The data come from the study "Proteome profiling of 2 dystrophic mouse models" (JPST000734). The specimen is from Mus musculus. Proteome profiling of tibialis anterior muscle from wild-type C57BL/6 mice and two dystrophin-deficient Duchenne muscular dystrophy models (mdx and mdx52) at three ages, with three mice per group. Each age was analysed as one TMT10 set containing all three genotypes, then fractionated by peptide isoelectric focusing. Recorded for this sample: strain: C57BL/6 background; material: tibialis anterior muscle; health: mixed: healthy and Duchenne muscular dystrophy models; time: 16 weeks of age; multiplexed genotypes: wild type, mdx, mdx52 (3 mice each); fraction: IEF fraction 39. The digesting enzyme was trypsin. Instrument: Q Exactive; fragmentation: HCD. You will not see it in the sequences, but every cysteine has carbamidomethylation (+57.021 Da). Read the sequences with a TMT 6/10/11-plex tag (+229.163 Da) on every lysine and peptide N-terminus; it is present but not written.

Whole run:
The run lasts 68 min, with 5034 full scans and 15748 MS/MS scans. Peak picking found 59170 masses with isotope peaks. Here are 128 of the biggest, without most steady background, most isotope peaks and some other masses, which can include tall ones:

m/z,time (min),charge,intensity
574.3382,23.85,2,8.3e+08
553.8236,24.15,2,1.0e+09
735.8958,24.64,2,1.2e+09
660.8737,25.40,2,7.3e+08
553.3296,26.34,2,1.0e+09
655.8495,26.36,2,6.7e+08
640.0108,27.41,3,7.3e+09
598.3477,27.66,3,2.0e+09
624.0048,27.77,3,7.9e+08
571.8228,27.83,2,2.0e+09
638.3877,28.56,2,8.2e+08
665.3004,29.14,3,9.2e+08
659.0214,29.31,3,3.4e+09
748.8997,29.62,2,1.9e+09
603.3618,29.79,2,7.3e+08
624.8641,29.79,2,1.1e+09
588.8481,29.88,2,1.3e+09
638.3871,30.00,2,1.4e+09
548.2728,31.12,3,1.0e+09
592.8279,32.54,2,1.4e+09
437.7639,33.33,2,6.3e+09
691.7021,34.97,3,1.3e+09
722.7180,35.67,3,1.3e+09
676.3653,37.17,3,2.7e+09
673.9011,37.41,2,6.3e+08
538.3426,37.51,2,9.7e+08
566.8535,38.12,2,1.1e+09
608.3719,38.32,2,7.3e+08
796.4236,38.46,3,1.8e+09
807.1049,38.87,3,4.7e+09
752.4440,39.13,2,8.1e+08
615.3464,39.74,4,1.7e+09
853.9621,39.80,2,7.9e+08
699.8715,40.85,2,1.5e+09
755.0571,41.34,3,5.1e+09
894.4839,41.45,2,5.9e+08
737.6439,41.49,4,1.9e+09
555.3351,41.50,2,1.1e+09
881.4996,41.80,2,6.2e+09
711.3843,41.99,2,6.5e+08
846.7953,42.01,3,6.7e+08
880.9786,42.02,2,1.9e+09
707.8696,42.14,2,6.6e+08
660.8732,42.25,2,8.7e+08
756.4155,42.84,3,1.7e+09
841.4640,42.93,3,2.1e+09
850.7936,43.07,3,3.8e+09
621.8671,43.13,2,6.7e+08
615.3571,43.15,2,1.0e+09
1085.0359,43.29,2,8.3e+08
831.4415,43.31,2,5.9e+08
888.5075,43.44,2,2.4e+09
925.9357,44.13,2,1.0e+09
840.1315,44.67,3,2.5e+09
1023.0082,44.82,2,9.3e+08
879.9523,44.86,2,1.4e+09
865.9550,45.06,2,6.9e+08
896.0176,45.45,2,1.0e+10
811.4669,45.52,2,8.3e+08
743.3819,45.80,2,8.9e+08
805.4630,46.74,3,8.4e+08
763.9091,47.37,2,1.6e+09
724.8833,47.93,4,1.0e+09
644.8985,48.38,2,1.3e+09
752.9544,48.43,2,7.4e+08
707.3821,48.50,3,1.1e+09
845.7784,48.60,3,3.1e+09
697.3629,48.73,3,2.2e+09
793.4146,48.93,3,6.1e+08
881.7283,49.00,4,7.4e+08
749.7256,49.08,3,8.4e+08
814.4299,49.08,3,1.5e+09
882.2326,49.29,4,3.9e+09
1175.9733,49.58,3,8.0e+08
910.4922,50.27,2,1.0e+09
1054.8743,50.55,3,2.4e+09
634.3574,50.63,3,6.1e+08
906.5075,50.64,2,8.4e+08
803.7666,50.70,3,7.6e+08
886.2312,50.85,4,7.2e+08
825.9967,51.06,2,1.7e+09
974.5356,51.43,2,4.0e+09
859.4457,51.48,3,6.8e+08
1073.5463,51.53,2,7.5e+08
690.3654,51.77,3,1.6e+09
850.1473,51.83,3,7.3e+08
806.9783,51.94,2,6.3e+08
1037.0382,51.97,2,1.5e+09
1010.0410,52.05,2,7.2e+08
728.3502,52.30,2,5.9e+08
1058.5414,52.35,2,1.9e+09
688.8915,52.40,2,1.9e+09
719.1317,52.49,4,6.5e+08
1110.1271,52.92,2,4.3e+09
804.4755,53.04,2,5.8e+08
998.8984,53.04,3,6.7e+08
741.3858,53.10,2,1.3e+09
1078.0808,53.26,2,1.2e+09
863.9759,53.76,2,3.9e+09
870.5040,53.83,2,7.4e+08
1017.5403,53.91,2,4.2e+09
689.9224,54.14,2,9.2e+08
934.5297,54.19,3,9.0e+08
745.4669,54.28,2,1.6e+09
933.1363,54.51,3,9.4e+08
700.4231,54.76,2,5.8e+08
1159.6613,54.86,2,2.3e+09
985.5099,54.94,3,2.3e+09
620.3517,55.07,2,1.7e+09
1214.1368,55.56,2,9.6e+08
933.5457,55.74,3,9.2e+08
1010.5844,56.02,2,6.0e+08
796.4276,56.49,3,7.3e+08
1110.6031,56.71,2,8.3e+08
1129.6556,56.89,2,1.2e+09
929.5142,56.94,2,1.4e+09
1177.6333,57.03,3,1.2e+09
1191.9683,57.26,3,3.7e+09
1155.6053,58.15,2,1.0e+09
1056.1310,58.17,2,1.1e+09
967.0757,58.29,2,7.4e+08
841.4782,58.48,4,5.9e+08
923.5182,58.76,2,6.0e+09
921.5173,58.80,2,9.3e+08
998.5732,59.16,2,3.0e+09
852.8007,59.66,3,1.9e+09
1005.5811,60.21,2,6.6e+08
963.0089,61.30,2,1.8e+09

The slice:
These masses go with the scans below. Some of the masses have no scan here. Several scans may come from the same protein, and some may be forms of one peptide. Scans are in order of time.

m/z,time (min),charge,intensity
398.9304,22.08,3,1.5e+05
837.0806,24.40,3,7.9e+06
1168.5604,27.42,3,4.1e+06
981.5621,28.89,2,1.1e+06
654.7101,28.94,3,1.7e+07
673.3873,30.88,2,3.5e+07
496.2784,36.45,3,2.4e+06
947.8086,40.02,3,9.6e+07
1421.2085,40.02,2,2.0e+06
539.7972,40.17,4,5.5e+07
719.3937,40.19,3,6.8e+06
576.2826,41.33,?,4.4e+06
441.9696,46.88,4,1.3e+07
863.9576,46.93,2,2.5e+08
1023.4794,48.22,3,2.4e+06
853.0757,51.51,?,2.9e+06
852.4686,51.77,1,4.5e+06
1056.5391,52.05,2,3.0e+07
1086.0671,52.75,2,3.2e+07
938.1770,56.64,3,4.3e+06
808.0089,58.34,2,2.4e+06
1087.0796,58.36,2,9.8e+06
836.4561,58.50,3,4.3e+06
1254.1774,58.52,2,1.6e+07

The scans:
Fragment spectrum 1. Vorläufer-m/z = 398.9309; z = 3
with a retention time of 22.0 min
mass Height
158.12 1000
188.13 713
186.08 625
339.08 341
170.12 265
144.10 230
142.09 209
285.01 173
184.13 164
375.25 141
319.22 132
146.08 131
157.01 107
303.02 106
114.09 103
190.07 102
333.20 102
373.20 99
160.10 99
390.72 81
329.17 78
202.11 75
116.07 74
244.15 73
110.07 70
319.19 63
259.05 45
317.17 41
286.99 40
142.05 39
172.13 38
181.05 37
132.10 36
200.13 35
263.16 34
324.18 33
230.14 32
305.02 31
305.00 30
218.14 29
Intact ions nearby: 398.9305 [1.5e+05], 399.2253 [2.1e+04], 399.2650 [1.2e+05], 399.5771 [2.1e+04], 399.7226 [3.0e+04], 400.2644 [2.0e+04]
Leading candidate: no peptide assigned

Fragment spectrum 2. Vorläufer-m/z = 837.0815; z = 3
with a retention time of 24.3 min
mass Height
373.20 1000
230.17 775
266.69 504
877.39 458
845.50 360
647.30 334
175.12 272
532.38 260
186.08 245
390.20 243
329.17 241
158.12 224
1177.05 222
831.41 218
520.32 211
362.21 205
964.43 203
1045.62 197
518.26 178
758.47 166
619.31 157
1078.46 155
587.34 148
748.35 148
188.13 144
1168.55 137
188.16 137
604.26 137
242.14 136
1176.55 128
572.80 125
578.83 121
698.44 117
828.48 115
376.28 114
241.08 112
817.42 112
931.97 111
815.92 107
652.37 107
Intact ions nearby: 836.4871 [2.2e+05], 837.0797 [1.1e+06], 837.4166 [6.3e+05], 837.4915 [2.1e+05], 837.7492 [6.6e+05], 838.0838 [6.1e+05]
Leading candidate: CQETESNEEQSISPEKR
Confidence: 0.99
Next best: nothing close
Protein: A-kinase anchor protein 12 (Akap12, Q9WTQ5)
Annotation:
175.12,y1
532.38,y2
266.69,y2²⁺
758.47,y4
845.50,y5
1045.62,y7
587.34,y8²⁺
931.97,y14²⁺
390.20,b1
518.26,b2
647.30,b3
748.35,b4
877.39,b5
964.43,b6
1078.46,b7
828.48,y5-NH3
578.83,y8-NH3²⁺
362.21,a1
619.31,a3
831.41,prec-NH3³⁺
230.17,intact tag

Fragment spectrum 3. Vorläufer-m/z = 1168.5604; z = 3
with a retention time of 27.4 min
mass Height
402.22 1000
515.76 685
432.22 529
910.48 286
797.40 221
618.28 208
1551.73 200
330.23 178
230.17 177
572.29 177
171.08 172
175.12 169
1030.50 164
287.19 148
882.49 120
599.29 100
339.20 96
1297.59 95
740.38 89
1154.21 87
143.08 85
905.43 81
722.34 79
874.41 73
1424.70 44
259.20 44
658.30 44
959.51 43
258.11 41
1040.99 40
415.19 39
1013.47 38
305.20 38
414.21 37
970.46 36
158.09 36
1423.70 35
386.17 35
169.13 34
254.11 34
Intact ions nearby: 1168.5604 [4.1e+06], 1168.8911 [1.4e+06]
Leading candidate: GDP[Oxidation]GPAGLP[Oxidation]GSQGAP[Oxidation]GTP[Oxidation]GPVGAP[Oxidation]GDAGQRGEP[Oxidation]GSR
Confidence: 0.35
Next best: nothing close
Protein: Collagen alpha-2(V) chain (Col5a2, Q3U962), if the peptide is right
Annotation:
175.12,y1
432.22,y4
618.28,y6
1030.50,y10
515.76,y10²⁺
658.30,y13²⁺
722.34,y15²⁺
905.43,y19²⁺
1040.99,y22²⁺
1297.59,y28²⁺
1551.73,y34²⁺
287.19,b1
402.22,b2
572.29,b4
740.38,b6
797.40,b7
910.48,b8
1423.70,b14
158.09,y1-NH3
415.19,y4-NH3
1013.47,y10-NH3
259.20,a1
882.49,a8
143.08,int(P[Oxidation]G-CO)
171.08,int(P[Oxidation]G)
258.11,int(P[Oxidation]GS)
339.20,int(PAGL)
386.17,int(P[Oxidation]GSQ)
230.17,intact tag
1424.70,b14 M+1

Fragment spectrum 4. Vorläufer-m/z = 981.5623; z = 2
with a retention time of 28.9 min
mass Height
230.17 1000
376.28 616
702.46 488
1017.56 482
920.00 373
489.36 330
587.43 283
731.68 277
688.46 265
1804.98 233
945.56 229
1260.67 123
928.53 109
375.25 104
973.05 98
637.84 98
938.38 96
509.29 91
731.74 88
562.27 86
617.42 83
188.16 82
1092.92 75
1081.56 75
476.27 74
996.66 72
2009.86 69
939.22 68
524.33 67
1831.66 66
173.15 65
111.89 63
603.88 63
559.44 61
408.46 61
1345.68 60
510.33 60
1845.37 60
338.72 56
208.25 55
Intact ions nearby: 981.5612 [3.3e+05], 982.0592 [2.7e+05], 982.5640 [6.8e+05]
Leading candidate: KDAEDQEAQLK
Confidence: 0.99
Next best: nothing close
Protein: Nuclear migration protein nudC (Nudc, O35685)
Annotation:
376.28,y1
489.36,y2
617.42,y3
688.46,y4
945.56,y6
1260.67,y9
587.43,b1
702.46,b2
1017.56,b5
509.29,b5²⁺
637.84,b7²⁺
928.53,y6-NH3
559.44,a1
973.05,prec-NH3²⁺
230.17,intact tag

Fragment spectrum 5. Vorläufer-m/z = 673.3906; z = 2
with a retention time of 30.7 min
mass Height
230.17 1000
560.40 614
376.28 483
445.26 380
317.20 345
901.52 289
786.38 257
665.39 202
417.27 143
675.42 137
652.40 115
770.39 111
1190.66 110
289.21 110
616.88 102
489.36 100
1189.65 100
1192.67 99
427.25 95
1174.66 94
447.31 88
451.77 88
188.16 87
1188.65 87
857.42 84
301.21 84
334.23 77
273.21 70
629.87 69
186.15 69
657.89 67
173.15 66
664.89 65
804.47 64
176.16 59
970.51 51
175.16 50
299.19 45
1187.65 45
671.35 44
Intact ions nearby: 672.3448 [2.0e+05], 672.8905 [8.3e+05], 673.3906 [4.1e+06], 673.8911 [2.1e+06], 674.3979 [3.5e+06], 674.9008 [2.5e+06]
Leading candidate: SQPEDALK
Confidence: 0.99
Next best: nothing close
Protein: Sickle tail protein (Skt, A2AQ25)
Annotation:
376.28,y1
489.36,y2
560.40,y3
675.42,y4
804.47,y5
901.52,y6
317.20,b1
445.26,b2
671.35,b4
786.38,b5
857.42,b6
970.51,b7
427.25,b2-H2O
289.21,a1
417.27,a2
230.17,intact tag

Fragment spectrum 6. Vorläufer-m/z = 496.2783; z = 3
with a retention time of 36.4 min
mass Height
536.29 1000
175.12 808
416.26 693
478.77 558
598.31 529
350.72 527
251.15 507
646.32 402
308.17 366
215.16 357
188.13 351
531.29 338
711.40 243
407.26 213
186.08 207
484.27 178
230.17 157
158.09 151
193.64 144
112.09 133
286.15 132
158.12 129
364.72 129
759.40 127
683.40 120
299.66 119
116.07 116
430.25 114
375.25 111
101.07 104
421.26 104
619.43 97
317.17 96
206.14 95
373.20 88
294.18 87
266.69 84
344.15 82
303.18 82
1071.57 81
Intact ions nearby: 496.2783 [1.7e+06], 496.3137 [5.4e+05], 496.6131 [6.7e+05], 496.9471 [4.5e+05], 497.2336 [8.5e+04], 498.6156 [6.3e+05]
Leading candidate: RDNLIDDLQR
Confidence: 0.99
Next best: nothing close
Protein: Desmin (Des, P31001)
Annotation:
175.12,y1
303.18,y2
416.26,y3
531.29,y4
646.32,y5
759.40,y6
193.64,b1²⁺
251.15,b2²⁺
308.17,b3²⁺
364.72,b4²⁺
421.26,b5²⁺
478.77,b6²⁺
1071.57,b7
536.29,b7²⁺
158.09,y1-NH3
286.15,y2-NH3
484.27,b2-NH3
598.31,b3-NH3
299.66,b3-NH3²⁺
711.40,b4-NH3
344.15,int(IDD)
101.07,imm Q
112.09,imm R-NH3
230.17,intact tag

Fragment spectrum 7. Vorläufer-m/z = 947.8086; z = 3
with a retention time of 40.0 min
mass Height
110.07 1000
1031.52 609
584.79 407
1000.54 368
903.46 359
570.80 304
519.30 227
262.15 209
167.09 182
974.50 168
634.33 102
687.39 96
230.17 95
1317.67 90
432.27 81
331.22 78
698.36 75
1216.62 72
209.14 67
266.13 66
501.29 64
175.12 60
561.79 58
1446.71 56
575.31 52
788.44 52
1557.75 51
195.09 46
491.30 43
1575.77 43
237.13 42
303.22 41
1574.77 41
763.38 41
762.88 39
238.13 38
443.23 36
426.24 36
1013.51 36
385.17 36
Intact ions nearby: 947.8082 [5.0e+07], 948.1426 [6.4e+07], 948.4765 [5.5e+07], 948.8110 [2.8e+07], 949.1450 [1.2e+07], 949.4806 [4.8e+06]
Leading candidate: TTSPATDAGHVQETSEPSLQALESR
Confidence: 0.99
Next best: nothing close
Protein: Aminoacyl tRNA synthase complex-interacting multifunctional protein 2 (Aimp2, Q8R010)
Annotation:
175.12,y1
262.15,y2
575.31,y5
1000.54,y9
1216.62,y11
1317.67,y12
1446.71,y13
1574.77,y14
331.22,b1
432.27,b2
519.30,b3
687.39,b5
788.44,b6
903.46,b7
974.50,b8
1031.52,b9
584.79,b10²⁺
634.33,b11²⁺
698.36,b12²⁺
762.88,b13²⁺
1557.75,y14-NH3
501.29,b3-H2O
1013.51,b9-H2O
303.22,a1
491.30,a3
167.09,int(GH-CO)
195.09,int(GH)
209.14,int(HV-CO)
237.13,int(HV)
266.13,int(AGH)
385.17,int(PATD)
426.24,int(PSLQ)
110.07,imm H
230.17,intact tag
763.38,b13²⁺ M+1
1575.77,y14 M+1

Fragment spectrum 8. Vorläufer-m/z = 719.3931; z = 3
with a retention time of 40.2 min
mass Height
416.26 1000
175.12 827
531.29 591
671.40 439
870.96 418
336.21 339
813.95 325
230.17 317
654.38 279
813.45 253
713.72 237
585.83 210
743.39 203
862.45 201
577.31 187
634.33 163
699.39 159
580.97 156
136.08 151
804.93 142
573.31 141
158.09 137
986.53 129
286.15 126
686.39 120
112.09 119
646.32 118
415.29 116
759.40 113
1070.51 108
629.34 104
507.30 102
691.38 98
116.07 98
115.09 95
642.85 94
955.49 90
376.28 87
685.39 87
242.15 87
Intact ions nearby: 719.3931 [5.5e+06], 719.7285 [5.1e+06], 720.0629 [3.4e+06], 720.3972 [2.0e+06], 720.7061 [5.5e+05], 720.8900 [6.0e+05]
Against scan 6, this peptide measures about 669.34 Da heavier. The peaks in common include that scan's y1, y3, y4, y5 and y6. Moved by the same mass, divided by the ion's charge: scan 6's b2²⁺ to 585.83 (b8²⁺ here), b3²⁺ to 642.85 (b9²⁺ here), b4²⁺ to 699.39 (b10²⁺ here), b6²⁺ to 813.45 (b12²⁺ here), b7²⁺ to 870.96 (b13²⁺ here).
Leading candidate: ARVDVERDNLIDDLQR
Confidence: 0.99
Next best: nothing close
Protein: Desmin (Des, P31001)
Annotation:
175.12,y1
416.26,y3
531.29,y4
646.32,y5
759.40,y6
986.53,y8
629.34,y10²⁺
743.39,y12²⁺
671.40,b4
336.21,b4²⁺
585.83,b8²⁺
642.85,b9²⁺
699.39,b10²⁺
813.45,b12²⁺
870.96,b13²⁺
158.09,y1-NH3
286.15,y2-NH3
654.38,b4-NH3
577.31,b8-NH3²⁺
634.33,b9-NH3²⁺
804.93,b12-NH3²⁺
862.45,b13-NH3²⁺
713.72,prec-NH3³⁺
242.15,int(LQ)
112.09,imm R-NH3
230.17,intact tag
813.95,b12²⁺ M+1

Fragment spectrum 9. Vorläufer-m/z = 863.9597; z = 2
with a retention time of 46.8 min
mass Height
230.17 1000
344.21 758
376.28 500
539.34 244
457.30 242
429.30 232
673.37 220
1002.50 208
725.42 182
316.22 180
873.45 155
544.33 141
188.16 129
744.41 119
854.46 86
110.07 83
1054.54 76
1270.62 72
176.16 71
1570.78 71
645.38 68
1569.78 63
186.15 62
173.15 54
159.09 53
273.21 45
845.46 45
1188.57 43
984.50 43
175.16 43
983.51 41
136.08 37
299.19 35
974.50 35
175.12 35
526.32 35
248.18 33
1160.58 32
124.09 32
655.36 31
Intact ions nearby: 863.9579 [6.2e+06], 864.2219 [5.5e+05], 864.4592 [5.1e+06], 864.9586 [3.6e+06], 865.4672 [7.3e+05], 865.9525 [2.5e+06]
Leading candidate: NISEAEEWYK
Confidence: 0.99
Next best: nothing close
Protein: Desmin (Des, P31001)
Annotation:
376.28,y1
539.34,y2
725.42,y3
854.46,y4
983.51,y5
1054.54,y6
1270.62,y8
344.21,b1
457.30,b2
544.33,b3
673.37,b4
744.41,b5
873.45,b6
1002.50,b7
1188.57,b8
526.32,b3-H2O
655.36,b4-H2O
316.22,a1
429.30,a2
645.38,a4
845.46,a6
974.50,a7
1160.58,a8
136.08,imm Y
159.09,imm W
230.17,intact tag
984.50,y5 M+1

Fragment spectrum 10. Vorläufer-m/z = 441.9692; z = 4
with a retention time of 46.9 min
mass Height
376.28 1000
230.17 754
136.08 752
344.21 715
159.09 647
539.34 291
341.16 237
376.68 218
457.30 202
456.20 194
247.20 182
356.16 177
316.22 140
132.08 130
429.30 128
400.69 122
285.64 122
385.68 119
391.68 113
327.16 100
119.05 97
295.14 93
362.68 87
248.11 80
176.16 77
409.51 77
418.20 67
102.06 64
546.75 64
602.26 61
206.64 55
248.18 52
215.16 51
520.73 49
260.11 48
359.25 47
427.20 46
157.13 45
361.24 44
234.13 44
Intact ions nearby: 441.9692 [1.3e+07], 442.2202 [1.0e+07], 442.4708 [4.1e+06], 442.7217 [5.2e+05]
Relative to scan 9, the neutral mass is about 37.94 Da heavier. The peaks in common include scan 9's b1, b2, y1 and y2.
Leading candidate: NISEAEEWYK with a calcium ion in place of two protons (+37.947 Da); the site is not settled
Confidence: 0.90
Next best: nothing close
Protein: Desmin (Des, P31001)
Annotation:
376.28,y1
539.34,y2
546.75,y6²⁺
344.21,b1
457.30,b2
359.25,y1-NH3
602.26,y7-H2O²⁺
316.22,a1
429.30,a2
102.06,imm E
136.08,imm Y
159.09,imm W
230.17,intact tag

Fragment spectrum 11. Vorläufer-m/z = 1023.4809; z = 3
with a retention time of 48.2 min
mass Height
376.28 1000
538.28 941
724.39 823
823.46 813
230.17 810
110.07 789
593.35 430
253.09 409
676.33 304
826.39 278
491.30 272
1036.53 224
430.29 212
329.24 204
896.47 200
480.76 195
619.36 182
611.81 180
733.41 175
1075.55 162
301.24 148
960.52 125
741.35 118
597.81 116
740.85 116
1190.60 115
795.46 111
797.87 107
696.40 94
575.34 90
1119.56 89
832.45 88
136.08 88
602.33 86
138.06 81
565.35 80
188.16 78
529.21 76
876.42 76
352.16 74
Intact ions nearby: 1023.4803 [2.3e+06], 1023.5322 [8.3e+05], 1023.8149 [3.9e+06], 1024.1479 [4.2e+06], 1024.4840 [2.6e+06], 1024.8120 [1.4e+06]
Leading candidate: VTYMVHDFEEGGGVAM[Oxidation]GM[Oxidation]YNQDK
Confidence: 0.99
Next best: nothing close
Protein: Isocitrate dehydrogenase [NADP] cytoplasmic (Idh1, O88844)
Annotation:
376.28,y1
491.30,y2
619.36,y3
733.41,y4
896.47,y5
329.24,b1
430.29,b2
593.35,b3
724.39,b4
823.46,b5
960.52,b6
480.76,b6²⁺
1075.55,b7
538.28,b7²⁺
611.81,b8²⁺
676.33,b9²⁺
740.85,b10²⁺
797.87,b12²⁺
826.39,b13²⁺
602.33,y3-NH3
1036.53,y7-CH4SO
575.34,b3-H2O
301.24,a1
565.35,a3
696.40,a4
795.46,a5
253.09,int(HD)
352.16,int(VHD)
529.21,int(HDFE)
110.07,imm H
136.08,imm Y
230.17,intact tag
741.35,b10²⁺ M+1

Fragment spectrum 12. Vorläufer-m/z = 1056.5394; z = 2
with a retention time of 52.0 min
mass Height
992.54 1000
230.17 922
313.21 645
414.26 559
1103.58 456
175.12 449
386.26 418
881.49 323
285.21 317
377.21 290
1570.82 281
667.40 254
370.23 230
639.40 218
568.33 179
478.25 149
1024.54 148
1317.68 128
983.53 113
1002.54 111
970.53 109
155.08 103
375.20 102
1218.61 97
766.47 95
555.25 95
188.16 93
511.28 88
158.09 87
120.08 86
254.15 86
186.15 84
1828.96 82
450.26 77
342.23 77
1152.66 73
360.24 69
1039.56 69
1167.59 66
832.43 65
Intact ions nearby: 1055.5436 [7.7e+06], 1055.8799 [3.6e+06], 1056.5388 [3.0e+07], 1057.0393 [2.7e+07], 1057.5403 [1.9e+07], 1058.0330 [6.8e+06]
Leading candidate: M[Oxidation]TPGVVDTGLFINM[Oxidation]AER
Confidence: 0.90
Next best: nothing close
Protein: Ribose-5-phosphate isomerase (Rpia, P47968)
Annotation:
175.12,y1
375.20,y3
1167.59,y10
377.21,b1
478.25,b2
158.09,y1-NH3
832.43,y7-CH4SO
1002.54,y9-CH4SO
1103.58,y10-CH4SO
1218.61,y11-CH4SO
1317.68,y12-CH4SO
1570.82,y15-CH4SO
414.26,b2-CH4SO
568.33,b4-CH4SO
667.40,b5-CH4SO
766.47,b6-CH4SO
881.49,b7-CH4SO
1039.56,b9-CH4SO
1152.66,b10-CH4SO
450.26,a2
1024.54,prec-CH4SO²⁺
120.08,imm F
230.17,intact tag

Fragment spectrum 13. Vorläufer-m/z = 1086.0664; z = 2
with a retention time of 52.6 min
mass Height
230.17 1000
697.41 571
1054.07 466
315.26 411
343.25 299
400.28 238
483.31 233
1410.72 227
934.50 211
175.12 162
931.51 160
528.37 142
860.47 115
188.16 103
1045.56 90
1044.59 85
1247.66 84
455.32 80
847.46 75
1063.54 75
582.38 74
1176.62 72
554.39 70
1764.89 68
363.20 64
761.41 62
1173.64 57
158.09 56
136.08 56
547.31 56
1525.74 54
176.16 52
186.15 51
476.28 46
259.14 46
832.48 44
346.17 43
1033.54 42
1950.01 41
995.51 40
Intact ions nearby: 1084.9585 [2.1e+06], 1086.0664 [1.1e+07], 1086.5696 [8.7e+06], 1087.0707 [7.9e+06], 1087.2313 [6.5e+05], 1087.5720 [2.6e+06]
Leading candidate: IGM[Oxidation]VDYALESGGASVISTR
Confidence: 0.99
Next best: nothing close
Protein: SUN domain-containing protein 2 (Sun2, Q8BJS4)
Annotation:
175.12,y1
363.20,y3
476.28,y4
847.46,y9
934.50,y10
1063.54,y11
1176.62,y12
1247.66,y13
1410.72,y14
1525.74,y15
343.25,b1
400.28,b2
547.31,b3
761.41,b5
995.51,b7
158.09,y1-NH3
259.14,y2-NH3
346.17,y3-NH3
1764.89,y18-CH4SO
483.31,b3-CH4SO
582.38,b4-CH4SO
697.41,b5-CH4SO
860.47,b6-CH4SO
931.51,b7-CH4SO
1044.59,b8-CH4SO
1173.64,b9-CH4SO
315.26,a1
1054.07,prec-CH4SO²⁺
136.08,imm Y
230.17,intact tag

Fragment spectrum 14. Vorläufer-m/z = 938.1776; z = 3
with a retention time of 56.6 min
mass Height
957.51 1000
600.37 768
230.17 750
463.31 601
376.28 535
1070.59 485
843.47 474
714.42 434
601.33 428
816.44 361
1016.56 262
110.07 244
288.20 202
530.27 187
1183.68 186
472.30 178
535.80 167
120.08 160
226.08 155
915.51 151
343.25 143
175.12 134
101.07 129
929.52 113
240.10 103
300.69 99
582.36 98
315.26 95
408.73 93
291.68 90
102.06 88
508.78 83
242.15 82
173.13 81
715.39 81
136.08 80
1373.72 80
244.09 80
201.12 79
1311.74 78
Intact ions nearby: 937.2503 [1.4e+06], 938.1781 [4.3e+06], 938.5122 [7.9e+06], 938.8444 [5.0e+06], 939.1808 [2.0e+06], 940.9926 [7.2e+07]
Leading candidate: IEELENLLQQGGSGVTVTDHSK
Confidence: 0.99
Next best: nothing close
Protein: Thyroid hormone receptor interactor 11 (Trip11, B2RY51)
Annotation:
376.28,y1
463.31,y2
600.37,y3
300.69,y3²⁺
715.39,y4
816.44,y5
408.73,y5²⁺
915.51,y6
1016.56,y7
508.78,y7²⁺
1373.72,y12
343.25,b1
472.30,b2
601.33,b3
714.42,b4
843.47,b5
957.51,b6
1070.59,b7
1183.68,b8
1311.74,b9
582.36,y3-H2O
291.68,y3-H2O²⁺
315.26,a1
929.52,a6
173.13,int(VT-CO)
201.12,int(VT)
226.08,int(EN-H2O)
242.15,int(LQ)
244.09,int(EN)
101.07,imm Q
102.06,imm E
110.07,imm H
230.17,intact tag

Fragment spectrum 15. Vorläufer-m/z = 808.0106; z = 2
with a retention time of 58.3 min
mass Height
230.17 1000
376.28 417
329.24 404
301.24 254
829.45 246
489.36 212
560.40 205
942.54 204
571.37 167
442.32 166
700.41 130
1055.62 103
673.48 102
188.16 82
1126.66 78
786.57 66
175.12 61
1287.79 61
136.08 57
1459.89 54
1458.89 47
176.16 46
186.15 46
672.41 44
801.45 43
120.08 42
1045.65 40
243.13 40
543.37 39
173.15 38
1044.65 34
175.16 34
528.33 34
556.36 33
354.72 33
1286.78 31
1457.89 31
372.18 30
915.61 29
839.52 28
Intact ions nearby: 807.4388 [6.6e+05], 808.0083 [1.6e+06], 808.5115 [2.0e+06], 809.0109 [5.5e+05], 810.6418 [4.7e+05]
Leading candidate: VLEEELLALK
Confidence: 0.99
Next best: nothing close
Protein: 3-hydroxyisobutyryl-CoA hydrolase, mitochondrial (Hibch, Q8QZS1)
Annotation:
376.28,y1
489.36,y2
560.40,y3
673.48,y4
786.57,y5
915.61,y6
1044.65,y7
1286.78,y9
329.24,b1
442.32,b2
571.37,b3
700.41,b4
829.45,b5
942.54,b6
1055.62,b7
1126.66,b8
301.24,a1
543.37,a3
672.41,a4
801.45,a5
243.13,int(LE)
372.18,int(LEE)
230.17,intact tag
1045.65,y7 M+1

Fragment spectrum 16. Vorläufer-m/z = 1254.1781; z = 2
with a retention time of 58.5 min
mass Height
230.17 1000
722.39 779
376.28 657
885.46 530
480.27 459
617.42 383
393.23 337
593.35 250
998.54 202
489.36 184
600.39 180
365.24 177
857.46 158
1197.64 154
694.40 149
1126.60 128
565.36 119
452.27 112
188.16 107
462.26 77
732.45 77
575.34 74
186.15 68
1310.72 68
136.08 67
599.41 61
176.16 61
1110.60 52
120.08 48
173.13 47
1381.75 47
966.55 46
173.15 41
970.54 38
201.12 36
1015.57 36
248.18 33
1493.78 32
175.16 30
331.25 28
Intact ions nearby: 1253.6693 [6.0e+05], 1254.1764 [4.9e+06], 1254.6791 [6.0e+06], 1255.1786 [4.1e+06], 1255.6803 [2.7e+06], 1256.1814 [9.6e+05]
Leading candidate: YSLEYIQALSGSSFDQIK
Confidence: 0.99
Next best: nothing close
Protein: Uroporphyrinogen-III synthase (Uros, P51163)
Annotation:
376.28,y1
489.36,y2
617.42,y3
732.45,y4
966.55,y6
1110.60,y8
1381.75,y11
393.23,b1
480.27,b2
593.35,b3
722.39,b4
885.46,b5
998.54,b6
1126.60,b7
1197.64,b8
1310.72,b9
599.41,y3-H2O
600.39,y3-NH3
462.26,b2-H2O
575.34,b3-H2O
365.24,a1
452.27,a2
565.36,a3
694.40,a4
857.46,a5
970.54,a6
173.13,int(SL-CO)
201.12,int(SL)
120.08,imm F
136.08,imm Y
230.17,intact tag

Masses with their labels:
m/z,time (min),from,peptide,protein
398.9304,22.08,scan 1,unassigned,-
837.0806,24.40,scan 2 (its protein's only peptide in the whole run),CQETESNEEQSISPEKR,Akap12 (rests on one peptide)
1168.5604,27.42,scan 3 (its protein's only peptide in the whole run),GDP[Oxidation]GPAGLP[Oxidation]GSQGAP[Oxidation]GTP[Oxidation]GPVGAP[Oxidation]GDAGQRGEP[Oxidation]GSR (only a guess),"Col5a2, if the peptide is right (rests on one peptide)"
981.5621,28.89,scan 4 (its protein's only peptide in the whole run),KDAEDQEAQLK,Nudc (rests on one peptide)
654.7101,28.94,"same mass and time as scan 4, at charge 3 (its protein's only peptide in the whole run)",KDAEDQEAQLK,Nudc (rests on one peptide)
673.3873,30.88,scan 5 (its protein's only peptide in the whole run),SQPEDALK,Skt (rests on one peptide)
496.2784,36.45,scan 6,RDNLIDDLQR,Des
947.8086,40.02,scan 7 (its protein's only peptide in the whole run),TTSPATDAGHVQETSEPSLQALESR,Aimp2 (rests on one peptide)
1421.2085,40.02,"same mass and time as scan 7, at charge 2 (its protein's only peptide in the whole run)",TTSPATDAGHVQETSEPSLQALESR,Aimp2 (rests on one peptide)
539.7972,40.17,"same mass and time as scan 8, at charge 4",ARVDVERDNLIDDLQR,Des
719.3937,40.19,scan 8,ARVDVERDNLIDDLQR,Des
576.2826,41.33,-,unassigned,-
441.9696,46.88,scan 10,"NISEAEEWYK plus a calcium ion in place of two protons (+37.947 Da), site not determined",Des
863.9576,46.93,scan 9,NISEAEEWYK,Des
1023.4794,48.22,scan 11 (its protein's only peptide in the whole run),VTYMVHDFEEGGGVAM[Oxidation]GM[Oxidation]YNQDK,Idh1 (rests on one peptide)
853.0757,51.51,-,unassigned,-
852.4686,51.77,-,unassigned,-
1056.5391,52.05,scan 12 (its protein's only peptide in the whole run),M[Oxidation]TPGVVDTGLFINM[Oxidation]AER,Rpia (rests on one peptide)
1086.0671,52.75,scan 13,IGM[Oxidation]VDYALESGGASVISTR,Sun2
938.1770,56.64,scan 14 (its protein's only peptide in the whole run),IEELENLLQQGGSGVTVTDHSK,Trip11 (rests on one peptide)
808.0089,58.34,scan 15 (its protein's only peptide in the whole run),VLEEELLALK,Hibch (rests on one peptide)
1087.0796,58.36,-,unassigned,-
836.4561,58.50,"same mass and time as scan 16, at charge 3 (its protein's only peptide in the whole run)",YSLEYIQALSGSSFDQIK,Uros (rests on one peptide)
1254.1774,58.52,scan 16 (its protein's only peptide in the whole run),YSLEYIQALSGSSFDQIK,Uros (rests on one peptide)

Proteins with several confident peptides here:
- Scans 6, 8, 9 and 10: 3 peptides of Desmin (Des, P31001). These scans cover residues 173-188 and 287-296 of its 469 residues.